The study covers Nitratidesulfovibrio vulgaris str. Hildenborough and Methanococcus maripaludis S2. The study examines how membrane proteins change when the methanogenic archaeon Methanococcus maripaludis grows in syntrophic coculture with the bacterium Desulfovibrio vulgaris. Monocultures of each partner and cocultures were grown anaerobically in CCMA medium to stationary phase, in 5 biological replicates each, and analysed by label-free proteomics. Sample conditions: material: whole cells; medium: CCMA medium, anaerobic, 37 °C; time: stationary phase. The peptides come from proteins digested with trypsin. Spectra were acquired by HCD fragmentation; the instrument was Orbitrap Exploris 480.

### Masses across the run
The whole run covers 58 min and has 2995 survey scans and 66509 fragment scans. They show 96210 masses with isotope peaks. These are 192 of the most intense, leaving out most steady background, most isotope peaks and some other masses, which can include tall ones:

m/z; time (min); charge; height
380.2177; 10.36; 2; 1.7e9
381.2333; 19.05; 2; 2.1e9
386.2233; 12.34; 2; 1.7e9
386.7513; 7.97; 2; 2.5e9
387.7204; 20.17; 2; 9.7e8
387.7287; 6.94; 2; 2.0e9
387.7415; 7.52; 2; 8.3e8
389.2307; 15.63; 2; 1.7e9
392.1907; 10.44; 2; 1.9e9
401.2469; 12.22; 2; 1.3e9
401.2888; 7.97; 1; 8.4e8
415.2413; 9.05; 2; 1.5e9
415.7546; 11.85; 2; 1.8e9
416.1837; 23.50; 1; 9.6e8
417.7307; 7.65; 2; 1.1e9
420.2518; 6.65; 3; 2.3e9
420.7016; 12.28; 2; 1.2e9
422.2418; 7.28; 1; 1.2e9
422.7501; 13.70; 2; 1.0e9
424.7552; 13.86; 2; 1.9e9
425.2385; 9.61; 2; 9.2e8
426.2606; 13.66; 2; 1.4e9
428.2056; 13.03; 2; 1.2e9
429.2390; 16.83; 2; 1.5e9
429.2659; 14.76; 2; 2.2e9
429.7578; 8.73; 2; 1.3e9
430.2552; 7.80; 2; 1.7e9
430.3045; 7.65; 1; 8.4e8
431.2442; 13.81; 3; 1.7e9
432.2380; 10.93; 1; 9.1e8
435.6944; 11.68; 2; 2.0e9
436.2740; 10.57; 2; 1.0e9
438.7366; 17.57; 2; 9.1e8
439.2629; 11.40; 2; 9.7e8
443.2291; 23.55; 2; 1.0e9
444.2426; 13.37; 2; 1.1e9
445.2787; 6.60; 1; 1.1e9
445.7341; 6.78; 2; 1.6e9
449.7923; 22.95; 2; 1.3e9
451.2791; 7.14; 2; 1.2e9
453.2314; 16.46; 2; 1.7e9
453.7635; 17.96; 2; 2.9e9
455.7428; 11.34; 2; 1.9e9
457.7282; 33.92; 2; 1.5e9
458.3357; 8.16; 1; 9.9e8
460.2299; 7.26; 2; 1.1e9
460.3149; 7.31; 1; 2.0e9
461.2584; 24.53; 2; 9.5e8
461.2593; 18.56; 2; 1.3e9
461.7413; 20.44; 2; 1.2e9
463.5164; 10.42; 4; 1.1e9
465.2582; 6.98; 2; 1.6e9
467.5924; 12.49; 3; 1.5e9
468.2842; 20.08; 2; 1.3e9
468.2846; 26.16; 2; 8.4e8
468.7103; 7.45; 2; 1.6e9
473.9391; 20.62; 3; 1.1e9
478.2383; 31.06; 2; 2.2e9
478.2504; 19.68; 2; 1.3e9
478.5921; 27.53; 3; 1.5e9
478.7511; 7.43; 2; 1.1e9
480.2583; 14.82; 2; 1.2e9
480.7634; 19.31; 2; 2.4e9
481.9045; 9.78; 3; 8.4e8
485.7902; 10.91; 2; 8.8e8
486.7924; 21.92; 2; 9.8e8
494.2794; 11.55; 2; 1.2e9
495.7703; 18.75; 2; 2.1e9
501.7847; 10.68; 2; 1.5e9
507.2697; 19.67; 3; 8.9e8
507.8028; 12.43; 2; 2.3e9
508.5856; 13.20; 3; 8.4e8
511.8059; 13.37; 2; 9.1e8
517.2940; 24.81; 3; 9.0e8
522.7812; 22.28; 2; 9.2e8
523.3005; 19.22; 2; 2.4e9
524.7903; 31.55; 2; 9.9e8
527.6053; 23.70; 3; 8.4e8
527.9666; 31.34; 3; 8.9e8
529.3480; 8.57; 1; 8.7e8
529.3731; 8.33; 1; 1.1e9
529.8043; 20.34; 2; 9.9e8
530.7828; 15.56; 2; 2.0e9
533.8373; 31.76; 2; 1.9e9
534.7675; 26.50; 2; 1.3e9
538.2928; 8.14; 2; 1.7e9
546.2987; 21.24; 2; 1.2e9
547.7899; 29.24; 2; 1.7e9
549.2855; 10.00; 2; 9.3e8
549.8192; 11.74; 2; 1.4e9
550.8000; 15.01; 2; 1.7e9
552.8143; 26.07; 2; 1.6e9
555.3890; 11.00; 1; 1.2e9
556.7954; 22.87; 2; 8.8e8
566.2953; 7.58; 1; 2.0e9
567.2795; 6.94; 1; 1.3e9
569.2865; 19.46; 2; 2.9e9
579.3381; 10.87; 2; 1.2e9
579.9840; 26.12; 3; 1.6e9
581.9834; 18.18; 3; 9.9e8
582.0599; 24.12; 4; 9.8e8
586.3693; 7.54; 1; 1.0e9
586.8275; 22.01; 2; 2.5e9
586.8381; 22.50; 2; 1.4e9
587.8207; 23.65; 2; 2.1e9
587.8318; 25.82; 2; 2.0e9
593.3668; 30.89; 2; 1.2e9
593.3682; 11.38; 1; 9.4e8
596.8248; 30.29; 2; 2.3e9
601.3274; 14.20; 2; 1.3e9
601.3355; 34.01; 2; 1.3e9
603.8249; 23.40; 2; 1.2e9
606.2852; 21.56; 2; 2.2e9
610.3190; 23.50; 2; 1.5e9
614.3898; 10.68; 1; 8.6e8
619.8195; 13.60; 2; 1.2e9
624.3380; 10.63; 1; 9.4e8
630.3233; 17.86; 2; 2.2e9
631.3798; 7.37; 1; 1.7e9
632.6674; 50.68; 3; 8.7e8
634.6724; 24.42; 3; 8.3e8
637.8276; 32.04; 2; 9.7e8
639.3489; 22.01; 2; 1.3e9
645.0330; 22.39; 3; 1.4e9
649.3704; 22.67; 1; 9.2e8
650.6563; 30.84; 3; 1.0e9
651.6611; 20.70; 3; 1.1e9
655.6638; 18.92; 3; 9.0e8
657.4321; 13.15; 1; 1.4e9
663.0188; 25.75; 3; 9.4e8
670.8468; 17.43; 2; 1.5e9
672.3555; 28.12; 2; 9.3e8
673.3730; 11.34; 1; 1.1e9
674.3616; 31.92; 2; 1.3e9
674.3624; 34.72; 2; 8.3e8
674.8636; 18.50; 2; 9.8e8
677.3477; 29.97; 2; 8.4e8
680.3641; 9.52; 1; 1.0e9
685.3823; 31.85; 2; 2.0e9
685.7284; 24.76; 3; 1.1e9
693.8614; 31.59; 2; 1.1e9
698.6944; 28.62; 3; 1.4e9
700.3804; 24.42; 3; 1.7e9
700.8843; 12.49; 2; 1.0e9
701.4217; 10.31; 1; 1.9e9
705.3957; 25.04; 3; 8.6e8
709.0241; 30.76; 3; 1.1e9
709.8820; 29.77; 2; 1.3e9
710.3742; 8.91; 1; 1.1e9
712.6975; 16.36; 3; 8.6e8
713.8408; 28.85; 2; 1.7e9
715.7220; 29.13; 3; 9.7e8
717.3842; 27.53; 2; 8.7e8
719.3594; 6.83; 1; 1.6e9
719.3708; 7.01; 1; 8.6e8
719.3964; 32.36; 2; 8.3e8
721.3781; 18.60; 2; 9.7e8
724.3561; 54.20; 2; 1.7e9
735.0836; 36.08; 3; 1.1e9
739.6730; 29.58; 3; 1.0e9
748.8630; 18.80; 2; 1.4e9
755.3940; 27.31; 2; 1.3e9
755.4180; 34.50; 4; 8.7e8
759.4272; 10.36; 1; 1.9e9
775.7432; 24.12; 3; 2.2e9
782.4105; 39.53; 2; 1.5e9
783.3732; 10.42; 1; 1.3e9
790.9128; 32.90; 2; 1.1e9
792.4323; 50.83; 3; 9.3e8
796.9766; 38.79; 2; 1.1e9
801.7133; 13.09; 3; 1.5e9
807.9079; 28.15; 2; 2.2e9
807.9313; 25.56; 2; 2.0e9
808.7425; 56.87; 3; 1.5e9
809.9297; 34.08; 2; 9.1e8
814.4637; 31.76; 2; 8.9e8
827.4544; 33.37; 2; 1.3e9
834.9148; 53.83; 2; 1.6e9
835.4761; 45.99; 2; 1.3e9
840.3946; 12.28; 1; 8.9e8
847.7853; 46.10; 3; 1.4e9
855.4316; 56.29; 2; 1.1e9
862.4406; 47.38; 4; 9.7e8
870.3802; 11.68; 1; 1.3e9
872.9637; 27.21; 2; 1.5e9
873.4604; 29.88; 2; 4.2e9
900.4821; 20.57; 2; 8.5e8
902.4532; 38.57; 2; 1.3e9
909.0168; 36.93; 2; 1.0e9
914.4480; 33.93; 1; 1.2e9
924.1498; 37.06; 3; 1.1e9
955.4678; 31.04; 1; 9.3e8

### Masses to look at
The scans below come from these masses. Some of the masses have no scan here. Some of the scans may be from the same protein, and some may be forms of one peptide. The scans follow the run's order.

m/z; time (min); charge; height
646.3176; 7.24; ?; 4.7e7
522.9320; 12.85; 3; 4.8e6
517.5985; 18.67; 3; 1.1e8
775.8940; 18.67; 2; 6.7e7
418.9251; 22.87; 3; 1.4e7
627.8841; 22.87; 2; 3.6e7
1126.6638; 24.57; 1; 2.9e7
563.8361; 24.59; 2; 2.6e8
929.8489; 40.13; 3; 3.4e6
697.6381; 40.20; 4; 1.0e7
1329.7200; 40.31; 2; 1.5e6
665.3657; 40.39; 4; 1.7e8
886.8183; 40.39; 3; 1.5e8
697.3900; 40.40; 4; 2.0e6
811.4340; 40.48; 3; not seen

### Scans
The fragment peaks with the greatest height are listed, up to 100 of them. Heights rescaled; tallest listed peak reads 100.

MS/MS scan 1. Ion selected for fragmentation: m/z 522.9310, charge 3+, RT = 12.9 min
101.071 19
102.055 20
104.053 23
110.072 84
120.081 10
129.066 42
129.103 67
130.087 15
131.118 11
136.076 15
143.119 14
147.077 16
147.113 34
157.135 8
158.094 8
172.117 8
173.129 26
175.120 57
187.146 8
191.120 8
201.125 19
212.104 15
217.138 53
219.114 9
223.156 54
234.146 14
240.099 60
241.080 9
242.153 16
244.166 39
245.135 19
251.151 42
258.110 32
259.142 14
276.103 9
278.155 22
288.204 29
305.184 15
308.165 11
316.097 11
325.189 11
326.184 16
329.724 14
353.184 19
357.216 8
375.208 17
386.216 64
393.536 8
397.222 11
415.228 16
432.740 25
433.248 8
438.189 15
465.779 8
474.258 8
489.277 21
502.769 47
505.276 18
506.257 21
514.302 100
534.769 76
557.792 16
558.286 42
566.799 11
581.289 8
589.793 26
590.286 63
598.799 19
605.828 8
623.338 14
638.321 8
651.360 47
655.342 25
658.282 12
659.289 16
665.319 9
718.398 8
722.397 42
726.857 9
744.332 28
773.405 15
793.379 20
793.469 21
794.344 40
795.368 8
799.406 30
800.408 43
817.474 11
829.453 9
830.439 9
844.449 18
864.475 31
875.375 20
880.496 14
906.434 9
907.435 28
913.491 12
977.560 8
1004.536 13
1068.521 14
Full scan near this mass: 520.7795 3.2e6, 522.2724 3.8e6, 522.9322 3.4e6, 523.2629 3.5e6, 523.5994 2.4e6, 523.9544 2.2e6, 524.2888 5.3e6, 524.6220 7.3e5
Putative peptide: EQLQGM[Oxidation]AAAHPELR (99%)
Protein: phosphoenolpyruvate--glycerone phosphotransferase (DVU_0979, Q72DF0, Nitratidesulfovibrio vulgaris)
Peak assignments:
- y1+, 175.120
- y2+, 288.204
- y4+, 514.302
- y5+, 651.360
- y5++, 326.184
- y6+, 722.397
- y7++, 397.222
- y8+, 864.475
- y8++, 432.740
- y9++, 506.257
- y10+, 1068.521
- y10++, 534.769
- y11++, 598.799
- y12++, 655.342
- b2+, 258.110
- y1-NH3+, 158.094
- y9-CH4SO++, 474.258
- y10-CH4SO+, 1004.536
- y10-CH4SO++, 502.769
- y11-CH4SO++, 566.799
- y11-H2O++, 589.793
- y11-NH3++, 590.286
- y12-CH4SO++, 623.338
- b2-H2O+, 240.099
- b2-NH3+, 241.080
- b3-H2O+, 353.184
- a1+, 102.055
- internal GM[Oxidation]A, 276.103
- immonium Q, 101.071
- immonium M, 104.053
- immonium H, 110.072

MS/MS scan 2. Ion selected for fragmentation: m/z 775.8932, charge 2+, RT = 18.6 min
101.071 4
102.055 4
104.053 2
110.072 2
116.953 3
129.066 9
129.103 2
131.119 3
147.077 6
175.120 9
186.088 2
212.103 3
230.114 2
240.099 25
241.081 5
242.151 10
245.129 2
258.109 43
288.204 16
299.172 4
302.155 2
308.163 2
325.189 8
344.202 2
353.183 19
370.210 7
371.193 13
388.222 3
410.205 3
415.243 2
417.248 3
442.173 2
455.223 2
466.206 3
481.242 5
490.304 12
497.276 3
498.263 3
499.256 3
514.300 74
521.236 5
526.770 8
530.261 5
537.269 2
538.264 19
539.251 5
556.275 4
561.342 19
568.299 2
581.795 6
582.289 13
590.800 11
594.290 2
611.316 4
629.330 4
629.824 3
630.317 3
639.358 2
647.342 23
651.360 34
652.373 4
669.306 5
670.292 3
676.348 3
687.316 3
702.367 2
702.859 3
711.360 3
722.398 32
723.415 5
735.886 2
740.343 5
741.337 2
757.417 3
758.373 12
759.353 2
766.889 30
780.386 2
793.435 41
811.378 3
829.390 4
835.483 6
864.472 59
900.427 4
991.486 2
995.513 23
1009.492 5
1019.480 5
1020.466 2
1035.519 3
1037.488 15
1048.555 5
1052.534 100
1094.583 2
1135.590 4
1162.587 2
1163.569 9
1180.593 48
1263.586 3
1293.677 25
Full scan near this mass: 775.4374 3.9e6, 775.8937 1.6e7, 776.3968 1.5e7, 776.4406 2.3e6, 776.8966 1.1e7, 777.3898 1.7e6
Compared with scan 1, this peptide measures about 16.00 Da lighter. The peaks in common include scan 1's b2+, y1+, y2+, y4+, y5+, y6+ and y8+. Moved by the same mass, divided by the ion's charge: scan 1's y9++ to 498.263, y10+ to 1052.534, y10++ to 526.770, y11++ to 590.800, y12++ to 647.342.
Putative peptide: EQLQGMAAAHPELR (99%)
Protein: phosphoenolpyruvate--glycerone phosphotransferase (DVU_0979, Q72DF0, Nitratidesulfovibrio vulgaris)
Peak assignments:
- y1+, 175.120
- y2+, 288.204
- y3+, 417.248
- y4+, 514.300
- y5+, 651.360
- y6+, 722.398
- y7+, 793.435
- y8+, 864.472
- y9+, 995.513
- y9++, 498.263
- y10+, 1052.534
- y10++, 526.770
- y11+, 1180.593
- y11++, 590.800
- y12+, 1293.677
- y12++, 647.342
- b2+, 258.109
- b3+, 371.193
- b4+, 499.256
- b5+, 556.275
- b6+, 687.316
- b8+, 829.390
- b9+, 900.427
- b10+, 1037.488
- b12+, 1263.586
- y4-NH3+, 497.276
- y11-H2O+, 1162.587
- y11-NH3+, 1163.569
- y11-H2O++, 581.795
- y11-NH3++, 582.289
- y13-H2O++, 702.367
- y13-NH3++, 702.859
- b2-H2O+, 240.099
- b2-NH3+, 241.081
- b3-H2O+, 353.183
- b4-H2O+, 481.242
- b5-H2O+, 538.264
- b5-NH3+, 539.251
- b6-H2O+, 669.306
- b6-NH3+, 670.292
- b7-H2O+, 740.343
- b8-H2O+, 811.378
- b10-H2O+, 1019.480
- b10-NH3+, 1020.466
- a1+, 102.055
- a2+, 230.114
- a10+, 1009.492
- parent-H2O++, 766.889
- internal QG, 186.088
- internal QL, 242.151
- internal LQG, 299.172
- internal QLQ, 370.210
- immonium Q, 101.071
- immonium M, 104.053
- immonium H, 110.072

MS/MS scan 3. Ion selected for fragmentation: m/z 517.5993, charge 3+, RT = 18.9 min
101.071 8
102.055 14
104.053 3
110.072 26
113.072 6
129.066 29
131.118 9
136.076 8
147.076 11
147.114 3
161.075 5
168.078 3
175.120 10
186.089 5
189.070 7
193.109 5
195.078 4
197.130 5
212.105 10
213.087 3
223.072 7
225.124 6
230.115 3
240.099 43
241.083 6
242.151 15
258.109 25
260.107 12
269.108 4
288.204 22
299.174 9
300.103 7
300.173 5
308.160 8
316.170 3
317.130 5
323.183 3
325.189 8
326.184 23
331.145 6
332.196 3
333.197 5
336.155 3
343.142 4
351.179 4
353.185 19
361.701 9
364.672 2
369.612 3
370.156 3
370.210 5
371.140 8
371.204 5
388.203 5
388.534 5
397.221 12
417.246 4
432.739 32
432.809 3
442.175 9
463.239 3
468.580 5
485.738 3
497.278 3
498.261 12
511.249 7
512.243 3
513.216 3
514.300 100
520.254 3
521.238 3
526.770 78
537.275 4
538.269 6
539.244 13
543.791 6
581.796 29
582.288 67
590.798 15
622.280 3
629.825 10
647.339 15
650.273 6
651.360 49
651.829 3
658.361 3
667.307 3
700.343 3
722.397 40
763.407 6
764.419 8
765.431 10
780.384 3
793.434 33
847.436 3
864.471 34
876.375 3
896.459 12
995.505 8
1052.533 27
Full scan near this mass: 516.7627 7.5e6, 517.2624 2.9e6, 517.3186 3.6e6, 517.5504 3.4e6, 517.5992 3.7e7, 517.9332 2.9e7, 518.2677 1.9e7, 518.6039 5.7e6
Same neutral mass as scan 2, in a different charge state and at about the same time. The peaks in common include scan 2's y7+, y8+, y9+, y9++, y10+, y10++, y11++ and y12++.
Putative peptide: EQLQGMAAAHPELR (99%)
Protein: phosphoenolpyruvate--glycerone phosphotransferase (DVU_0979, Q72DF0, Nitratidesulfovibrio vulgaris)
Peak assignments:
- y1+, 175.120
- y2+, 288.204
- y3+, 417.246
- y4+, 514.300
- y5+, 651.360
- y5++, 326.184
- y6+, 722.397
- y6++, 361.701
- y7+, 793.434
- y7++, 397.221
- y8+, 864.471
- y8++, 432.739
- y9+, 995.505
- y9++, 498.261
- y10+, 1052.533
- y10++, 526.770
- y11++, 590.798
- y12++, 647.339
- b2+, 258.109
- y4-NH3+, 497.278
- y8-NH3+, 847.436
- y11-H2O++, 581.796
- y11-NH3++, 582.288
- b2-H2O+, 240.099
- b2-NH3+, 241.083
- b3-H2O+, 353.185
- b5-H2O+, 538.269
- b5-NH3+, 539.244
- a1+, 102.055
- a2+, 230.115
- internal GM-CO, 161.075
- internal QG, 186.089
- internal GM, 189.070
- internal QL, 242.151
- internal GMA, 260.107
- internal LQG, 299.174
- internal QGM, 317.130
- internal GMAA, 331.145
- internal AAAH, 351.179
- internal QLQ, 370.210
- immonium Q, 101.071
- immonium M, 104.053
- immonium H, 110.072

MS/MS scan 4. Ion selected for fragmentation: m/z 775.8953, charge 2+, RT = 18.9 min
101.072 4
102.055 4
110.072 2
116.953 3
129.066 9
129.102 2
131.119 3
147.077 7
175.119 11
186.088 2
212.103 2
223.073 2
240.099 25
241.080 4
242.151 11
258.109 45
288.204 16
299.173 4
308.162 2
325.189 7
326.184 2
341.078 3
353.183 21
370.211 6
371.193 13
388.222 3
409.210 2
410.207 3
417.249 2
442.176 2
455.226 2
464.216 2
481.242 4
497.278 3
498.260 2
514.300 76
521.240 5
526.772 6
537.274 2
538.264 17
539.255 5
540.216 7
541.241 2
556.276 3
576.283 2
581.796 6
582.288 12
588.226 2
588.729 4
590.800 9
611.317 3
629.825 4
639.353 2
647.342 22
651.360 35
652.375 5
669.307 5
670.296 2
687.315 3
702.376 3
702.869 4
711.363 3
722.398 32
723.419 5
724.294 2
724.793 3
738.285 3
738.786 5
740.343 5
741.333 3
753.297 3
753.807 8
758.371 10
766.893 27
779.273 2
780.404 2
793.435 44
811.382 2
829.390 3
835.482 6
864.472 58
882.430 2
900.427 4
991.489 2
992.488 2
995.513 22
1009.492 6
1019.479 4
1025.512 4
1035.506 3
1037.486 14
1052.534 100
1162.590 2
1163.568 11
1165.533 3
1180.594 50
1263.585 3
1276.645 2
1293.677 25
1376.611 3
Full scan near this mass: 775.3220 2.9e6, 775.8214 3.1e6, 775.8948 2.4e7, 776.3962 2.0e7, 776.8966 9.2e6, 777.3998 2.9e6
Same neutral mass as scan 3, at another charge and at about the same time. Recurring here: scan 3's y7+, y8+, y9+, y9++, y10+, y10++, y11++ and y12++.
Putative peptide: EQLQGMAAAHPELR (99%)
Protein: phosphoenolpyruvate--glycerone phosphotransferase (DVU_0979, Q72DF0, Nitratidesulfovibrio vulgaris)
Peak assignments:
- y1+, 175.119
- y2+, 288.204
- y3+, 417.249
- y4+, 514.300
- y5+, 651.360
- y6+, 722.398
- y7+, 793.435
- y8+, 864.472
- y9+, 995.513
- y9++, 498.260
- y10+, 1052.534
- y10++, 526.772
- y11+, 1180.594
- y11++, 590.800
- y12+, 1293.677
- y12++, 647.342
- b2+, 258.109
- b3+, 371.193
- b5+, 556.276
- b6+, 687.315
- b8+, 829.390
- b9+, 900.427
- b10+, 1037.486
- b12+, 1263.585
- y4-NH3+, 497.278
- y10-NH3+, 1035.506
- y11-H2O+, 1162.590
- y11-NH3+, 1163.568
- y11-H2O++, 581.796
- y11-NH3++, 582.288
- y12-NH3+, 1276.645
- b2-H2O+, 240.099
- b2-NH3+, 241.080
- b3-H2O+, 353.183
- b4-H2O+, 481.242
- b5-H2O+, 538.264
- b6-H2O+, 669.307
- b7-H2O+, 740.343
- b7-NH3+, 741.333
- b8-H2O+, 811.382
- b10-H2O+, 1019.479
- a1+, 102.055
- a10+, 1009.492
- parent-H2O++, 766.893
- internal QG, 186.088
- internal QL, 242.151
- internal LQG, 299.173
- internal QLQ, 370.211
- immonium Q, 101.072
- immonium H, 110.072

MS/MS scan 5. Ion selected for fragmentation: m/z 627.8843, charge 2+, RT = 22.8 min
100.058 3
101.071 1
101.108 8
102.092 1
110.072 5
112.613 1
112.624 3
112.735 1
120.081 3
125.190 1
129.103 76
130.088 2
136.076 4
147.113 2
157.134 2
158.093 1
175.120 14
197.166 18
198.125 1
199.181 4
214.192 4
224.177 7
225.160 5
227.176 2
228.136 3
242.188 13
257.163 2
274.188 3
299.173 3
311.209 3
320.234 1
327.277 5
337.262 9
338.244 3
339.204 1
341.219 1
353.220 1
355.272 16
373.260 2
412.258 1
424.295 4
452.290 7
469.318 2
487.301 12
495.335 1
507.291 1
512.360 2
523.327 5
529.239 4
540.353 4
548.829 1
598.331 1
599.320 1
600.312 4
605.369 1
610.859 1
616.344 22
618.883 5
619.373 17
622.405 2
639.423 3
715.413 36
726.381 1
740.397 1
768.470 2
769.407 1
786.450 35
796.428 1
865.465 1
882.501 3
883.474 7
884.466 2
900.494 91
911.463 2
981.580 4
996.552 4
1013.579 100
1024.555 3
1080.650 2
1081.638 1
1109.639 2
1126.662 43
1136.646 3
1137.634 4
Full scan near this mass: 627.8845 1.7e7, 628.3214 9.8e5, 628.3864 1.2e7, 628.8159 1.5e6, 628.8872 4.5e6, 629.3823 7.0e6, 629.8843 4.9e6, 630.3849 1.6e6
Putative peptide: KLINAVENVVR (99%)
Protein: phosphoenolpyruvate--glycerone phosphotransferase (DVU_0979, Q72DF0, Nitratidesulfovibrio vulgaris)
Peak assignments:
- y1+, 175.120
- y2+, 274.188
- y3+, 373.260
- y4+, 487.301
- y5+, 616.344
- y6+, 715.413
- y7+, 786.450
- y8+, 900.494
- y9+, 1013.579
- y9++, 507.291
- y10+, 1126.662
- b2+, 242.188
- b3+, 355.272
- b4+, 469.318
- b5+, 540.353
- b6+, 639.423
- b7+, 768.470
- b8+, 882.501
- b9+, 981.580
- b10+, 1080.650
- y1-NH3+, 158.093
- y2-NH3+, 257.163
- y5-H2O+, 598.331
- y5-NH3+, 599.320
- y8-NH3+, 883.474
- y9-NH3+, 996.552
- y10-NH3+, 1109.639
- b2-H2O+, 224.177
- b2-NH3+, 225.160
- b3-H2O+, 337.262
- b3-NH3+, 338.244
- b4-NH3+, 452.290
- b5-NH3+, 523.327
- b6-H2O++, 311.209
- a1+, 101.108
- a2+, 214.192
- a3+, 327.277
- a5+, 512.360
- parent-H2O++, 618.883
- parent-NH3++, 619.373
- internal LI-CO, 199.181
- internal LI, 227.176
- internal IN, 228.136
- internal INA, 299.173
- internal LIN, 341.219
- internal LINA, 412.258

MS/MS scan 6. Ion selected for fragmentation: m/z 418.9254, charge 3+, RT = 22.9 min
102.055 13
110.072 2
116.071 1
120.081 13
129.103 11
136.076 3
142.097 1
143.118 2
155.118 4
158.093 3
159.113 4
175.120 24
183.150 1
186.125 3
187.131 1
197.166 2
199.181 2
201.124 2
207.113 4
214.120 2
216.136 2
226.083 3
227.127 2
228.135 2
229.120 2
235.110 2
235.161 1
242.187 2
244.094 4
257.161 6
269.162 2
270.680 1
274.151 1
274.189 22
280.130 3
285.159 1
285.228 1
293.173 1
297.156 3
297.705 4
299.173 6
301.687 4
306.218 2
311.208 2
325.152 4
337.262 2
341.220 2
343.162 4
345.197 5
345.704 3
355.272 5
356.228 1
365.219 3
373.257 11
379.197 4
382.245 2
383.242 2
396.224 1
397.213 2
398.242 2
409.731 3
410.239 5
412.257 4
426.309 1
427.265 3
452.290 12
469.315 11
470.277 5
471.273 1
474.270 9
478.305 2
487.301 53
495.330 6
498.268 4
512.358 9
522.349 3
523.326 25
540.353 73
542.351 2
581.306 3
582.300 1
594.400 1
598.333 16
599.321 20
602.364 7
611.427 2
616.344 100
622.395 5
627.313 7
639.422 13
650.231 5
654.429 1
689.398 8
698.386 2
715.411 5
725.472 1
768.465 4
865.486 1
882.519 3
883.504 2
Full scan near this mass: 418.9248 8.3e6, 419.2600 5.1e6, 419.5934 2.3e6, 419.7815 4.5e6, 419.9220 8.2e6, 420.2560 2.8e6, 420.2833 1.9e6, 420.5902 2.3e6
The same neutral mass as scan 5, in a different charge state and at about the same time. Recurring here: scan 5's b6+, b7+, y1+, y2+, y3+, y4+, y5+ and y6+.
Putative peptide: KLINAVENVVR (99%)
Protein: phosphoenolpyruvate--glycerone phosphotransferase (DVU_0979, Q72DF0, Nitratidesulfovibrio vulgaris)
Peak assignments:
- y1+, 175.120
- y2+, 274.189
- y3+, 373.257
- y3++, 187.131
- y4+, 487.301
- y5+, 616.344
- y6+, 715.411
- b2+, 242.187
- b3+, 355.272
- b4+, 469.315
- b4++, 235.161
- b5+, 540.353
- b5++, 270.680
- b6+, 639.422
- b7+, 768.465
- y1-NH3+, 158.093
- y2-NH3+, 257.161
- y3-NH3+, 356.228
- y4-NH3+, 470.277
- y5-H2O+, 598.333
- y5-NH3+, 599.321
- y6-NH3+, 698.386
- b3-H2O+, 337.262
- b4-NH3+, 452.290
- b5-NH3+, 523.326
- b6-NH3+, 622.395
- b6-H2O++, 311.208
- b8-NH3+, 865.486
- a5+, 512.358
- a6+, 611.427
- internal NV-CO, 186.125
- internal VE-CO, 201.124
- internal NV, 214.120
- internal EN-H2O, 226.083
- internal IN, 228.135
- internal VE, 229.120
- internal EN, 244.094
- internal NAV, 285.159
- internal INA, 299.173
- internal VEN-H2O, 325.152
- internal LIN, 341.220
- internal VEN, 343.162
- internal INAV, 398.242
- internal LINA, 412.257
- immonium E, 102.055

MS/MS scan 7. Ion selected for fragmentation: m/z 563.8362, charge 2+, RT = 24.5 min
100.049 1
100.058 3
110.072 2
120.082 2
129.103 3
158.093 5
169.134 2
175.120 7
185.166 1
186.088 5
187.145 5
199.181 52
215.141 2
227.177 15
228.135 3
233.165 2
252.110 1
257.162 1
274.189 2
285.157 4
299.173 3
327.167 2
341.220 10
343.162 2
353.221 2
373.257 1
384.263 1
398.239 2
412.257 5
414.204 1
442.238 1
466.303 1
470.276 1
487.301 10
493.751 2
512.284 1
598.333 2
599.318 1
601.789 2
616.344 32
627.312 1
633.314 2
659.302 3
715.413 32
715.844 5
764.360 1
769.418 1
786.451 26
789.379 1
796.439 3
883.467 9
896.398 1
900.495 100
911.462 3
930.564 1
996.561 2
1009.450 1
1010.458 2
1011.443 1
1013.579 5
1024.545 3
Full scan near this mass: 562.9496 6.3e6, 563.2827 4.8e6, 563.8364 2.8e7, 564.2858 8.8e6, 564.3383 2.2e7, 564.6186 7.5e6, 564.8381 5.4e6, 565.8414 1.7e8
Against scan 5, this peptide measures about 128.10 Da lighter. Shared peaks include scan 5's y2+, y3+, y4+, y5+, y6+, y7+, y8+ and y9+. Moved by the same mass: that scan's b3+ to 227.177 (b2+ here), b4+ to 341.220 (b3+ here), b5+ to 412.257 (b4+ here).
Putative peptide: LINAVENVVR (99%)
Protein: phosphoenolpyruvate--glycerone phosphotransferase (DVU_0979, Q72DF0, Nitratidesulfovibrio vulgaris)
Peak assignments:
- y1+, 175.120
- y2+, 274.189
- y3+, 373.257
- y4+, 487.301
- y5+, 616.344
- y6+, 715.413
- y7+, 786.451
- y8+, 900.495
- y9+, 1013.579
- b2+, 227.177
- b3+, 341.220
- b4+, 412.257
- y1-NH3+, 158.093
- y2-NH3+, 257.162
- y4-NH3+, 470.276
- y5-H2O+, 598.333
- y5-NH3+, 599.318
- y7-NH3+, 769.418
- y8-NH3+, 883.467
- y8-NH3++, 442.238
- y9-NH3+, 996.561
- a2+, 199.181
- a4+, 384.263
- internal NA, 186.088
- internal IN, 228.135
- internal NAV, 285.157
- internal INA, 299.173
- internal VEN, 343.162
- internal INAV, 398.239

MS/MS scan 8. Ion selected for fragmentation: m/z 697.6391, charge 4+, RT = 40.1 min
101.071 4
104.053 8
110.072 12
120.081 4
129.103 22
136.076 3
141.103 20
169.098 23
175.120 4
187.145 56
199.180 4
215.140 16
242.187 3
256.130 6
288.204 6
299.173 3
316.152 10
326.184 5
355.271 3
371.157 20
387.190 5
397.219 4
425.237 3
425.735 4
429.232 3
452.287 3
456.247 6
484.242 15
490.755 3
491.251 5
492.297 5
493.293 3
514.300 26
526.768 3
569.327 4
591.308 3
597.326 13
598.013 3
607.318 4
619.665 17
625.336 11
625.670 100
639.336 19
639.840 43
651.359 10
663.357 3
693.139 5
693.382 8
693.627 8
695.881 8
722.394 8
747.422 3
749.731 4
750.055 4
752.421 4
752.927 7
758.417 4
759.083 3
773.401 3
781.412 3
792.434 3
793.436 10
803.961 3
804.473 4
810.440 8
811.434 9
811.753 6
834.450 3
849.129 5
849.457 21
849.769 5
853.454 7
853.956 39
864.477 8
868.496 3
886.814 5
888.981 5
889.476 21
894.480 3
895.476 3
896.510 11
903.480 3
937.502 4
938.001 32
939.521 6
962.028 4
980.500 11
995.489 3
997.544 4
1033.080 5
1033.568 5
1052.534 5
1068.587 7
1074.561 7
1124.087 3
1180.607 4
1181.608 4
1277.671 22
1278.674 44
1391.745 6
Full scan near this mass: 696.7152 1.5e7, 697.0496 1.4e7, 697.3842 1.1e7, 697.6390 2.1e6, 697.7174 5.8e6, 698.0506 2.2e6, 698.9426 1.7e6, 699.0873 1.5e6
Putative peptide: KLINAVENVVREQLQGMAAAHPELR selected as M+1 (99%)
Protein: phosphoenolpyruvate--glycerone phosphotransferase (DVU_0979, Q72DF0, Nitratidesulfovibrio vulgaris)
Peak assignments:
- y1+, 175.120
- y2+, 288.204
- y4+, 514.300
- y5+, 651.359
- y5++, 326.184
- y6+, 722.394
- y7+, 793.436
- y7++, 397.219
- y8+, 864.477
- y9+, 995.489
- y10+, 1052.534
- y10++, 526.768
- y11+, 1180.607
- y15++, 853.956
- y16++, 903.480
- y19++, 1074.561
- y20++, 1124.087
- y20+++, 749.731
- y21+++, 773.401
- y22+++, 811.434
- y23+++, 849.129
- y24+++, 886.814
- b2+, 242.187
- b3+, 355.271
- b13++, 747.422
- b14++, 803.961
- b16++, 896.510
- b16+++, 598.013
- b17++, 962.028
- b18++, 997.544
- b19++, 1033.080
- b20++, 1068.587
- b21+++, 758.417
- y16-H2O++, 894.480
- b4-NH3+, 452.287
- parent-NH3++++, 693.139
- internal INA, 299.173
- immonium Q, 101.071
- immonium M, 104.053
- immonium H, 110.072
- y23+++ iso1, 849.457
- y11+ iso1, 1181.608

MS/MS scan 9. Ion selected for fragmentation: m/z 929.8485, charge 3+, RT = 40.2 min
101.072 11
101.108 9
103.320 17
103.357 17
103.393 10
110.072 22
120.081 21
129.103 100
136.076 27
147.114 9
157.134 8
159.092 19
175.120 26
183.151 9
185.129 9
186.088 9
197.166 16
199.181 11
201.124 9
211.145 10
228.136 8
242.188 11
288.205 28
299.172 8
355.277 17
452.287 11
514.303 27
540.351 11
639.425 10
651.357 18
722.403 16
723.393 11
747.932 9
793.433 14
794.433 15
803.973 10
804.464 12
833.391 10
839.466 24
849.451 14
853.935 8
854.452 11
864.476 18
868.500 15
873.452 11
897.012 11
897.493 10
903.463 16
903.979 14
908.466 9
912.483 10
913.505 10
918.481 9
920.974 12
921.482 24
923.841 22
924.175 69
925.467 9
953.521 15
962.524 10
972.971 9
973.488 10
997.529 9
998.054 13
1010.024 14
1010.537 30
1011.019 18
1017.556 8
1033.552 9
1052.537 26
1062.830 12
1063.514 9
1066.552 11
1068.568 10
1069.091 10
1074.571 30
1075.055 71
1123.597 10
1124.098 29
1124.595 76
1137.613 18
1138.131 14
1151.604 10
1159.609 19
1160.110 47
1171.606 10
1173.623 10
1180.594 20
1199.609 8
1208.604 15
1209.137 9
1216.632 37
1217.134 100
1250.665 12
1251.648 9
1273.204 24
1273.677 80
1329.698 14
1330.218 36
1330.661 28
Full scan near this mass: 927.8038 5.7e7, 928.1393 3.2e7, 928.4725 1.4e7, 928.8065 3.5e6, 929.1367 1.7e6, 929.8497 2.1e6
Compared with scan 3, the neutral mass is about 1236.75 Da heavier. The peaks in common include scan 3's y1+, y2+, y4+, y5+, y6+, y7+, y8+ and y10+.
Putative peptide: KLINAVENVVREQ[Deamidated]LQGMAAAHPELR (90%)
Protein: phosphoenolpyruvate--glycerone phosphotransferase (DVU_0979, Q72DF0, Nitratidesulfovibrio vulgaris)
Peak assignments:
- y1+, 175.120
- y2+, 288.205
- y4+, 514.303
- y5+, 651.357
- y6+, 722.403
- y7+, 793.433
- y8+, 864.476
- y10+, 1052.537
- y11+, 1180.594
- y15++, 854.452
- y16++, 903.979
- y18++, 1010.537
- y19++, 1075.055
- y20++, 1124.595
- y21++, 1160.110
- y22++, 1217.134
- y23++, 1273.677
- y23+++, 849.451
- y24++, 1330.218
- b2+, 242.188
- b3+, 355.277
- b5+, 540.351
- b6+, 639.425
- b13++, 747.932
- b14++, 804.464
- b15++, 868.500
- b16++, 897.012
- b17++, 962.524
- b18++, 998.054
- b19++, 1033.552
- b20++, 1069.091
- b21++, 1137.613
- b23++, 1250.665
- y19-NH3++, 1066.552
- y21-NH3++, 1151.604
- y22-NH3++, 1208.604
- b4-NH3+, 452.287
- b17-H2O++, 953.521
- a1+, 101.108
- parent-H2O+++, 923.841
- parent-NH3+++, 924.175
- internal NA, 186.088
- internal IN, 228.136
- internal INA, 299.172
- immonium Q, 101.072
- immonium H, 110.072

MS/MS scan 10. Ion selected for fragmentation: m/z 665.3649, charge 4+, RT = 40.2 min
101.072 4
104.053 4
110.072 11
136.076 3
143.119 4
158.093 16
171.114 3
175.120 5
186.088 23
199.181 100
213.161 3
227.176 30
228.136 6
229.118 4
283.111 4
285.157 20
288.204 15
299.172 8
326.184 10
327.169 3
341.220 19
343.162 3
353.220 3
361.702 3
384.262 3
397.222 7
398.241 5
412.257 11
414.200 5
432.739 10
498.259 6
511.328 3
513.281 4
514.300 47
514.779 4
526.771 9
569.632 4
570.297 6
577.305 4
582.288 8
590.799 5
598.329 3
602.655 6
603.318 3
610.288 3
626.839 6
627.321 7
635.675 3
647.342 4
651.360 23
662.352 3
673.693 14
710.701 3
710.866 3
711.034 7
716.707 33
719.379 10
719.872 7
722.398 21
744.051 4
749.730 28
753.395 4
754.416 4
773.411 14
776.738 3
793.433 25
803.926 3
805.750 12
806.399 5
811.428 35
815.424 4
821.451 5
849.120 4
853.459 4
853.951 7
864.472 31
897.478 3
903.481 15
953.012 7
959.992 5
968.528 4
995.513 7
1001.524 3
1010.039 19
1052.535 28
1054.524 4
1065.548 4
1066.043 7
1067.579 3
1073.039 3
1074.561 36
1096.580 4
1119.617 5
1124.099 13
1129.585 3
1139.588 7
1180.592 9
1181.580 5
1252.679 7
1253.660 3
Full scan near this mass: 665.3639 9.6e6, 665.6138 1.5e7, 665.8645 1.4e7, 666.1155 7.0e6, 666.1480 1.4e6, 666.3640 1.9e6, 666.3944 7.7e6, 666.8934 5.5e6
Compared with scan 3, this peptide measures about 1107.65 Da heavier. Recurring here: scan 3's y8+, y8++, y9+, y9++, y10+, y10++, y11++ and y12++.
Putative peptide: LINAVENVVREQLQGMAAAHPELR (99%)
Protein: phosphoenolpyruvate--glycerone phosphotransferase (DVU_0979, Q72DF0, Nitratidesulfovibrio vulgaris)
Peak assignments:
- y1+, 175.120
- y2+, 288.204
- y4+, 514.300
- y5+, 651.360
- y5++, 326.184
- y6+, 722.398
- y6++, 361.702
- y7+, 793.433
- y7++, 397.222
- y8+, 864.472
- y8++, 432.739
- y9+, 995.513
- y9++, 498.259
- y10+, 1052.535
- y10++, 526.771
- y11+, 1180.592
- y11++, 590.799
- y12++, 647.342
- y15++, 853.951
- y15+++, 569.632
- y16++, 903.481
- y16+++, 602.655
- y17++, 953.012
- y17+++, 635.675
- y18++, 1010.039
- y18+++, 673.693
- y19++, 1074.561
- y19+++, 716.707
- y20++, 1124.099
- y20+++, 749.730
- y21+++, 773.411
- y22+++, 811.428
- y23+++, 849.120
- b2+, 227.176
- b3+, 341.220
- b4+, 412.257
- b5+, 511.328
- b7+, 754.416
- y1-NH3+, 158.093
- y11-NH3++, 582.288
- y18-NH3++, 1001.524
- y19-H2O++, 1065.548
- y19-NH3++, 1066.043
- a2+, 199.181
- a4+, 384.262
- internal AV-CO, 143.119
- internal AV, 171.114
- internal NA, 186.088
- internal IN, 228.136
- internal VE, 229.118
- internal NAV, 285.157
- internal INA, 299.172
- internal VEN, 343.162
- internal INAV, 398.241
- internal NAVE, 414.200
- internal VREQ, 513.281
- immonium Q, 101.072
- immonium M, 104.053
- immonium H, 110.072

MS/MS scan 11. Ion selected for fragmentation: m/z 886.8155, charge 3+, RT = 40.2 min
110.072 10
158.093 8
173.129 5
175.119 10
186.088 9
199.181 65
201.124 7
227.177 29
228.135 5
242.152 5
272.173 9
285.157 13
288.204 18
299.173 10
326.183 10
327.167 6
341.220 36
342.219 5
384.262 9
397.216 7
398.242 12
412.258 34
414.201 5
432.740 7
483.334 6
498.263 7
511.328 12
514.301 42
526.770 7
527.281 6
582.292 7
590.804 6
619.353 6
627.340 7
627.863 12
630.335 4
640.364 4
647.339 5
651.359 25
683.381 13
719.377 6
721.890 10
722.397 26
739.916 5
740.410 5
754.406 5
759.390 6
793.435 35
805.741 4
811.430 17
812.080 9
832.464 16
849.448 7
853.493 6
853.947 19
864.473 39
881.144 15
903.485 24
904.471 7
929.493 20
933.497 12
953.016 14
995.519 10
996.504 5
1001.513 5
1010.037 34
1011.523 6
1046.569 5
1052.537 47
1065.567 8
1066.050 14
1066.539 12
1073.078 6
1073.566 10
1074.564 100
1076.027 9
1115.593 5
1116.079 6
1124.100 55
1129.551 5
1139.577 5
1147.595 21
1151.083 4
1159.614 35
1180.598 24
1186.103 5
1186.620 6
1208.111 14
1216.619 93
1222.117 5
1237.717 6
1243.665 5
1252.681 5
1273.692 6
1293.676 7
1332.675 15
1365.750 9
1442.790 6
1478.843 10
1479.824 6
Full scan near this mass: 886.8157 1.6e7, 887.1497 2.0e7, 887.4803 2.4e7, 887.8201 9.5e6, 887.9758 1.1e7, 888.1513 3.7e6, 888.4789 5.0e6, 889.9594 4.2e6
The same neutral mass as scan 10, at another charge and at about the same time. Shared peaks include that scan's y12++, y15++, y16++, y17++, y18++, y19++, y20++ and y22+++.
Putative peptide: LINAVENVVREQLQGMAAAHPELR (99%)
Protein: phosphoenolpyruvate--glycerone phosphotransferase (DVU_0979, Q72DF0, Nitratidesulfovibrio vulgaris)
Peak assignments:
- y1+, 175.119
- y2+, 288.204
- y4+, 514.301
- y5+, 651.359
- y5++, 326.183
- y6+, 722.397
- y7+, 793.435
- y7++, 397.216
- y8+, 864.473
- y8++, 432.740
- y9+, 995.519
- y9++, 498.263
- y10+, 1052.537
- y10++, 526.770
- y11+, 1180.598
- y11++, 590.804
- y12+, 1293.676
- y12++, 647.339
- y15++, 853.947
- y16++, 903.485
- y17++, 953.016
- y18++, 1010.037
- y19++, 1074.564
- y20++, 1124.100
- y21++, 1159.614
- y22++, 1216.619
- y22+++, 811.430
- b2+, 227.177
- b3+, 341.220
- b4+, 412.258
- b5+, 511.328
- b6+, 640.364
- b7+, 754.406
- b8+, 853.493
- b11++, 619.353
- b12+, 1365.750
- b12++, 683.381
- b13+, 1478.843
- b13++, 739.916
- b15++, 832.464
- b17++, 933.497
- b20++, 1073.078
- b22++, 1186.103
- y1-NH3+, 158.093
- y11-NH3++, 582.292
- y18-NH3++, 1001.513
- y19-H2O++, 1065.567
- y19-NH3++, 1066.050
- y20-NH3++, 1115.593
- y21-NH3++, 1151.083
- y22-NH3++, 1208.111
- a2+, 199.181
- a4+, 384.262
- a5+, 483.334
- parent-NH3+++, 881.144
- internal NA, 186.088
- internal IN, 228.135
- internal QL, 242.152
- internal NAV, 285.157
- internal INA, 299.173
- internal INAV, 398.242
- internal NAVE, 414.201
- immonium H, 110.072
Another precursor seems to contribute: TVLQNAAFGLEAMGVPR (2+, m/z 887.48): b2+ 201.124, y2+ 272.173, y7+ 759.390, y9+ 929.493, y11+ 1147.595, y13+ 1332.675

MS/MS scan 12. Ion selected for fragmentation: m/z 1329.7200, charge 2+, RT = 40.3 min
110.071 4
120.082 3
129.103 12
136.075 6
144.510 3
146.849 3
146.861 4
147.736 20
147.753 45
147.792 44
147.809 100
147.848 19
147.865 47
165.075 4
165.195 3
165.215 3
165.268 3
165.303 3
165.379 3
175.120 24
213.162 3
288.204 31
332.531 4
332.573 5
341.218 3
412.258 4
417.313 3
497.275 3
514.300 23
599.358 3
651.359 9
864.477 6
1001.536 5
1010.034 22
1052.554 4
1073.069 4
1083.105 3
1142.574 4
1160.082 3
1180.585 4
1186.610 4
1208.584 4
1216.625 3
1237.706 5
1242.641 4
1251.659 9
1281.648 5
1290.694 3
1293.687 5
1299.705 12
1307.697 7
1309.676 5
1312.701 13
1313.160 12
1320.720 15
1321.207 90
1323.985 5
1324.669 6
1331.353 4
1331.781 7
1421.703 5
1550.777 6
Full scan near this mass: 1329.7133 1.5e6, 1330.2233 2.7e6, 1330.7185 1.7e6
Same neutral mass as scan 11, in a different charge state and at about the same time. The peaks in common include that scan's y2+, y4+, y5+, y8+, y11+, y12+, y18++ and y22++.
Putative peptide: LINAVENVVREQLQGMAAAHPELR (99%)
Protein: phosphoenolpyruvate--glycerone phosphotransferase (DVU_0979, Q72DF0, Nitratidesulfovibrio vulgaris)
Peak assignments:
- y1+, 175.120
- y2+, 288.204
- y4+, 514.300
- y5+, 651.359
- y8+, 864.477
- y11+, 1180.585
- y12+, 1293.687
- y14+, 1550.777
- y18++, 1010.034
- y22++, 1216.625
- b3+, 341.218
- b4+, 412.258
- b11+, 1237.706
- b20++, 1073.069
- y4-NH3+, 497.275
- parent-H2O++, 1320.720
- parent-NH3++, 1321.207
- immonium H, 110.071

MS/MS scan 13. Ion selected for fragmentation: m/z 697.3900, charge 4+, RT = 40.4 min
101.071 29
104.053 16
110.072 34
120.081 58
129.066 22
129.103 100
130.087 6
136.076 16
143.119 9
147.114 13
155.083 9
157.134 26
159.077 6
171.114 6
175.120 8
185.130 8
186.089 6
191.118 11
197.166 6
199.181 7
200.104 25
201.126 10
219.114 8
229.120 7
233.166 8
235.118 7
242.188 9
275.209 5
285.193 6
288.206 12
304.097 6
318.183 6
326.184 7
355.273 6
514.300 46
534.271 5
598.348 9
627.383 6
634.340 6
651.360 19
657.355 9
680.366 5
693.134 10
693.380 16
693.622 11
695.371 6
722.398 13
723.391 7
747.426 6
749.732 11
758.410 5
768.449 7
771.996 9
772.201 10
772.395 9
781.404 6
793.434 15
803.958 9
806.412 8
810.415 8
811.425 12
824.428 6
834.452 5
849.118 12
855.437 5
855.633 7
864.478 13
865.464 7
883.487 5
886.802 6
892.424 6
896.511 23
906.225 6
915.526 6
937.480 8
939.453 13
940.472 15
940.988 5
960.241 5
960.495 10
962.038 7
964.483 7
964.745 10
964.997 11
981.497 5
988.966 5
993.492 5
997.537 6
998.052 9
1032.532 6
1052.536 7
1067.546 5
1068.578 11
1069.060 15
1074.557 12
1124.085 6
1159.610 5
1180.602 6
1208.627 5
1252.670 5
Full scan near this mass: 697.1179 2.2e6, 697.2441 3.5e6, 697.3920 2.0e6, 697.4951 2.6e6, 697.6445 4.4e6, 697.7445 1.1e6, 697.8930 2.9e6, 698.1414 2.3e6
Against scan 9, this peptide measures about 0.99 Da lighter. The peaks in common include that scan's y2+, y4+, y5+, y6+, y7+, y8+, y10+ and y11+. Moved by the same mass, divided by the ion's charge: that scan's b13++ to 747.426, b14++ to 803.958, b16++ to 896.511, b17++ to 962.038, b18++ to 997.537.
Putative peptide: KLINAVENVVREQLQGMAAAHPELR (99%)
Protein: phosphoenolpyruvate--glycerone phosphotransferase (DVU_0979, Q72DF0, Nitratidesulfovibrio vulgaris)
Peak assignments:
- y1+, 175.120
- y2+, 288.206
- y4+, 514.300
- y5+, 651.360
- y5++, 326.184
- y6+, 722.398
- y7+, 793.434
- y8+, 864.478
- y10+, 1052.536
- y11+, 1180.602
- y19++, 1074.557
- y20++, 1124.085
- y20+++, 749.732
- y21++, 1159.610
- y22+++, 811.425
- y23+++, 849.118
- y24+++, 886.802
- b2+, 242.188
- b3+, 355.273
- b7+, 768.449
- b13++, 747.426
- b14++, 803.958
- b16++, 896.511
- b17++, 962.038
- b18++, 997.537
- b20++, 1068.578
- b21+++, 758.410
- y5-NH3+, 634.340
- b8-NH3+, 865.464
- parent-NH3++++, 693.134
- immonium Q, 101.071
- immonium M, 104.053
- immonium H, 110.072
- parent-NH3++++ iso1, 693.380

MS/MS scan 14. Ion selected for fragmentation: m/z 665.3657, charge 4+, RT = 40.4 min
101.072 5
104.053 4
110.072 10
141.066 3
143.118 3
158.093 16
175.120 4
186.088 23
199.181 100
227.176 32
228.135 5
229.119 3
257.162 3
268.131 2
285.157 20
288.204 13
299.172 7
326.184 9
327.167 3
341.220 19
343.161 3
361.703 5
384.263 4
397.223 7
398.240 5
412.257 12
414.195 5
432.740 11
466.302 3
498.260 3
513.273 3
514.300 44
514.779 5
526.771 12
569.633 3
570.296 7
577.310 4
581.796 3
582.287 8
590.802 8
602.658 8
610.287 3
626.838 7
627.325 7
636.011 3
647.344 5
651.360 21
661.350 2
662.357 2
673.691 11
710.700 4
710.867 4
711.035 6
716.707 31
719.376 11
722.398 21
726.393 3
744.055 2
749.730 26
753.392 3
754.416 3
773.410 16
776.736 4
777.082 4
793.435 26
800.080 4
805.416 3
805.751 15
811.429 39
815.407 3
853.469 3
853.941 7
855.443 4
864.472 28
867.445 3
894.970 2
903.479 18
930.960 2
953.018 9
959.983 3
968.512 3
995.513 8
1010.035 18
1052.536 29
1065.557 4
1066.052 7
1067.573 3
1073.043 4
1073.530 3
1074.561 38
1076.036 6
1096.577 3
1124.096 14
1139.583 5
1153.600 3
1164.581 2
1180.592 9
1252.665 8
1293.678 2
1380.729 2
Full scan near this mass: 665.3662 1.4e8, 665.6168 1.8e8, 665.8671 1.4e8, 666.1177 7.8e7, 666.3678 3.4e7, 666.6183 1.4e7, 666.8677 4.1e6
Same precursor as scan 10 and at about the same time. The peaks in common include that scan's y18++, y18+++, y19++, y19+++, y20++, y20+++, y21+++ and y22+++.
Putative peptide: LINAVENVVREQLQGMAAAHPELR (99%)
Protein: phosphoenolpyruvate--glycerone phosphotransferase (DVU_0979, Q72DF0, Nitratidesulfovibrio vulgaris)
Peak assignments:
- y1+, 175.120
- y2+, 288.204
- y4+, 514.300
- y5+, 651.360
- y5++, 326.184
- y6+, 722.398
- y6++, 361.703
- y7+, 793.435
- y7++, 397.223
- y8+, 864.472
- y8++, 432.740
- y9+, 995.513
- y9++, 498.260
- y10+, 1052.536
- y10++, 526.771
- y11+, 1180.592
- y11++, 590.802
- y12+, 1293.678
- y12++, 647.344
- y15++, 853.941
- y15+++, 569.633
- y16++, 903.479
- y16+++, 602.658
- y17++, 953.018
- y18++, 1010.035
- y18+++, 673.691
- y19++, 1074.561
- y19+++, 716.707
- y20++, 1124.096
- y20+++, 749.730
- y21+++, 773.410
- y22+++, 811.429
- b2+, 227.176
- b3+, 341.220
- b4+, 412.257
- b7+, 754.416
- y1-NH3+, 158.093
- y11-H2O++, 581.796
- y11-NH3++, 582.287
- y16-NH3++, 894.970
- y19-H2O++, 1065.557
- y19-NH3++, 1066.052
- a2+, 199.181
- a4+, 384.263
- internal NA, 186.088
- internal IN, 228.135
- internal VE, 229.119
- internal NAV, 285.157
- internal INA, 299.172
- internal VEN, 343.161
- internal INAV, 398.240
- immonium Q, 101.072
- immonium M, 104.053
- immonium H, 110.072

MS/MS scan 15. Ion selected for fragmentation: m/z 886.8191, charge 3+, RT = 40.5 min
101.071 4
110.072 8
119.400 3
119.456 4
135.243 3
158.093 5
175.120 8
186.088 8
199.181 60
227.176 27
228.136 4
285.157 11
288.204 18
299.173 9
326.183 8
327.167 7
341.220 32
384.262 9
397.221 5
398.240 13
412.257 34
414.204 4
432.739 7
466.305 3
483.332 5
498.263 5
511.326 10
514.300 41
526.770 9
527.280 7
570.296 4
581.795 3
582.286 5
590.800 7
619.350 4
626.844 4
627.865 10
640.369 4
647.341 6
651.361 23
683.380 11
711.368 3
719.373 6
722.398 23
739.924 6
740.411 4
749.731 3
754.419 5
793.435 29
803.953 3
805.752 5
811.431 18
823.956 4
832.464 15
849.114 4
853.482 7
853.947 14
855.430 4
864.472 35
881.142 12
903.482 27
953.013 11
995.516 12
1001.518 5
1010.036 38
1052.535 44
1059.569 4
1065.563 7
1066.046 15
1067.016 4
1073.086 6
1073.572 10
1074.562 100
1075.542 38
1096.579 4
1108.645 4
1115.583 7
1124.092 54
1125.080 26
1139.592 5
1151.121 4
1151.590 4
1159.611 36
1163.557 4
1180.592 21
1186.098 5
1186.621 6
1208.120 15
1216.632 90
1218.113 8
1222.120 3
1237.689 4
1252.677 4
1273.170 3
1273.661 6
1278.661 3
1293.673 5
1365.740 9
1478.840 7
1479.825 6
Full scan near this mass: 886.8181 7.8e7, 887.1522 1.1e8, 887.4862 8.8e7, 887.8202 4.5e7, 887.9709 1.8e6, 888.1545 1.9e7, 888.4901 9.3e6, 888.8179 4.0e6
The same neutral mass as scan 14, at another charge and at about the same time. The peaks in common include scan 14's y12+, y12++, y15++, y16++, y17++, y18++, y19++ and y20++.
Putative peptide: LINAVENVVREQLQGMAAAHPELR (99%)
Protein: phosphoenolpyruvate--glycerone phosphotransferase (DVU_0979, Q72DF0, Nitratidesulfovibrio vulgaris)
Peak assignments:
- y1+, 175.120
- y2+, 288.204
- y4+, 514.300
- y5+, 651.361
- y5++, 326.183
- y6+, 722.398
- y7+, 793.435
- y7++, 397.221
- y8+, 864.472
- y8++, 432.739
- y9+, 995.516
- y9++, 498.263
- y10+, 1052.535
- y10++, 526.770
- y11+, 1180.592
- y11++, 590.800
- y12+, 1293.673
- y12++, 647.341
- y13++, 711.368
- y15++, 853.947
- y16++, 903.482
- y17++, 953.013
- y18++, 1010.036
- y19++, 1074.562
- y20++, 1124.092
- y21++, 1159.611
- y22++, 1216.632
- y23++, 1273.170
- y23+++, 849.114
- b2+, 227.176
- b3+, 341.220
- b4+, 412.257
- b5+, 511.326
- b6+, 640.369
- b7+, 754.419
- b8+, 853.482
- b10+, 1108.645
- b11+, 1237.689
- b11++, 619.350
- b12++, 683.380
- b13+, 1478.840
- b13++, 739.924
- b14++, 803.953
- b15++, 832.464
- y1-NH3+, 158.093
- y11-NH3+, 1163.557
- y11-H2O++, 581.795
- y11-NH3++, 582.286
- y18-NH3++, 1001.518
- y19-NH3++, 1066.046
- y20-NH3++, 1115.583
- y22-NH3++, 1208.120
- b15-NH3++, 823.956
- a2+, 199.181
- a4+, 384.262
- a5+, 483.332
- parent-NH3+++, 881.142
- internal NA, 186.088
- internal IN, 228.136
- internal NAV, 285.157
- internal INA, 299.173
- internal INAV, 398.240
- immonium Q, 101.071
- immonium H, 110.072
- y23++ iso1, 1273.661

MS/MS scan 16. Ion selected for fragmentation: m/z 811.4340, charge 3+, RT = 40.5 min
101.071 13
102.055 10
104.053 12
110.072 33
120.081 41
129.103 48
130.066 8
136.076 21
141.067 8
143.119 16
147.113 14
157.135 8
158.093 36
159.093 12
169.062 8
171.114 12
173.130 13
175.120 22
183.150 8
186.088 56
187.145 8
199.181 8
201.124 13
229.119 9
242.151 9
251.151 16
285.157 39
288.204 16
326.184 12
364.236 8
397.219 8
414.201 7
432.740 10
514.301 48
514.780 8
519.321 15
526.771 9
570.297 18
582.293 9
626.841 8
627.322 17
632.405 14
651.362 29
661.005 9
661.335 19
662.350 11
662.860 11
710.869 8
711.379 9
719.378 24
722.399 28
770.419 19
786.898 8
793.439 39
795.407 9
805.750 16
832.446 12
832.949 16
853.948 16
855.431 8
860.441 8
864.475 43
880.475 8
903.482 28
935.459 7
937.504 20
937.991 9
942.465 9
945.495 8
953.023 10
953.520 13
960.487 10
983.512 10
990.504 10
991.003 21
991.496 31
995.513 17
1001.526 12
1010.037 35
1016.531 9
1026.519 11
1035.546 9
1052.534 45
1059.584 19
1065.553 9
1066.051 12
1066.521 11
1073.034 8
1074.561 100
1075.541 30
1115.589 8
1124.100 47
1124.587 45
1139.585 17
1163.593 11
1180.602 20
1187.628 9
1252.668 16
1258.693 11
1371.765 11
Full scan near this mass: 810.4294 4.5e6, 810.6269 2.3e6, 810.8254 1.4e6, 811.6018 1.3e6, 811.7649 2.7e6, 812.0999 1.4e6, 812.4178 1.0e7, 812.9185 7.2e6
Against scan 11, the neutral mass is about 226.14 Da lighter. The peaks in common include scan 11's y10++, y11+, y15++, y16++, y17++, y18++, y19++ and y20++. Moved by the same mass, divided by the ion's charge: scan 11's b12+ to 1139.585 (b10+ here), b12++ to 570.297 (b10++ here), b13++ to 626.841 (b11++ here), b15++ to 719.378 (b13++ here), b22++ to 1073.034 (b20++ here).
Putative peptide: NAVENVVREQLQGMAAAHPELR (90%)
Protein: phosphoenolpyruvate--glycerone phosphotransferase (DVU_0979, Q72DF0, Nitratidesulfovibrio vulgaris)
Peak assignments:
- y1+, 175.120
- y2+, 288.204
- y4+, 514.301
- y5+, 651.362
- y5++, 326.184
- y6+, 722.399
- y7+, 793.439
- y7++, 397.219
- y8+, 864.475
- y8++, 432.740
- y9+, 995.513
- y10+, 1052.534
- y10++, 526.771
- y11+, 1180.602
- y13++, 711.379
- y15++, 853.948
- y16++, 903.482
- y17++, 953.023
- y18++, 1010.037
- y19++, 1074.561
- y20++, 1124.100
- b2+, 186.088
- b3+, 285.157
- b4+, 414.201
- b10+, 1139.585
- b10++, 570.297
- b11+, 1252.668
- b11++, 626.841
- b13++, 719.378
- b20++, 1073.034
- y11-NH3++, 582.293
- y18-NH3++, 1001.526
- y19-H2O++, 1065.553
- y19-NH3++, 1066.051
- y20-NH3++, 1115.589
- b2-NH3+, 169.062
- b13-NH3++, 710.869
- a2+, 158.093
- parent-NH3+++, 805.750
- internal AV-CO, 143.119
- internal AV, 171.114
- internal VE-CO, 201.124
- internal VE, 229.119
- internal QL, 242.151
- immonium Q, 101.071
- immonium E, 102.055
- immonium M, 104.053
- immonium H, 110.072
- y17++ iso1, 953.520

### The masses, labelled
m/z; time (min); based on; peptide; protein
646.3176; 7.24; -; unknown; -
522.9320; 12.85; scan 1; EQLQGM[Oxidation]AAAHPELR; phosphoenolpyruvate--glycerone phosphotransferase (Q72DF0)
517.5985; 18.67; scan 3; EQLQGMAAAHPELR; phosphoenolpyruvate--glycerone phosphotransferase (Q72DF0)
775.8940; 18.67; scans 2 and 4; EQLQGMAAAHPELR; phosphoenolpyruvate--glycerone phosphotransferase (Q72DF0)
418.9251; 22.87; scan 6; KLINAVENVVR; phosphoenolpyruvate--glycerone phosphotransferase (Q72DF0)
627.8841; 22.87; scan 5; KLINAVENVVR; phosphoenolpyruvate--glycerone phosphotransferase (Q72DF0)
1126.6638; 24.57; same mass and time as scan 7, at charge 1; LINAVENVVR; phosphoenolpyruvate--glycerone phosphotransferase (Q72DF0)
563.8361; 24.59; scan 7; LINAVENVVR; phosphoenolpyruvate--glycerone phosphotransferase (Q72DF0)
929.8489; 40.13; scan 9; KLINAVENVVREQ[Deamidated]LQGMAAAHPELR; phosphoenolpyruvate--glycerone phosphotransferase (Q72DF0)
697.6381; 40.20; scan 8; KLINAVENVVREQLQGMAAAHPELR selected as M+1; phosphoenolpyruvate--glycerone phosphotransferase (Q72DF0)
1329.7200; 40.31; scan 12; LINAVENVVREQLQGMAAAHPELR; phosphoenolpyruvate--glycerone phosphotransferase (Q72DF0)
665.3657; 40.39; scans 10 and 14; LINAVENVVREQLQGMAAAHPELR; phosphoenolpyruvate--glycerone phosphotransferase (Q72DF0)
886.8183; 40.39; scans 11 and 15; LINAVENVVREQLQGMAAAHPELR; phosphoenolpyruvate--glycerone phosphotransferase (Q72DF0)
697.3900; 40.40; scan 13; KLINAVENVVREQLQGMAAAHPELR; phosphoenolpyruvate--glycerone phosphotransferase (Q72DF0)
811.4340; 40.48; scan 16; NAVENVVREQLQGMAAAHPELR; phosphoenolpyruvate--glycerone phosphotransferase (Q72DF0)

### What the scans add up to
- Scans 1, 2, 3, 4, 5, 6, 7, 8, 9, 10, 11, 12, 13, 14, 15 and 16: 6 peptides of phosphoenolpyruvate--glycerone phosphotransferase (DVU_0979, Q72DF0, Nitratidesulfovibrio vulgaris). These scans cover residues 3-27 of its 354 residues.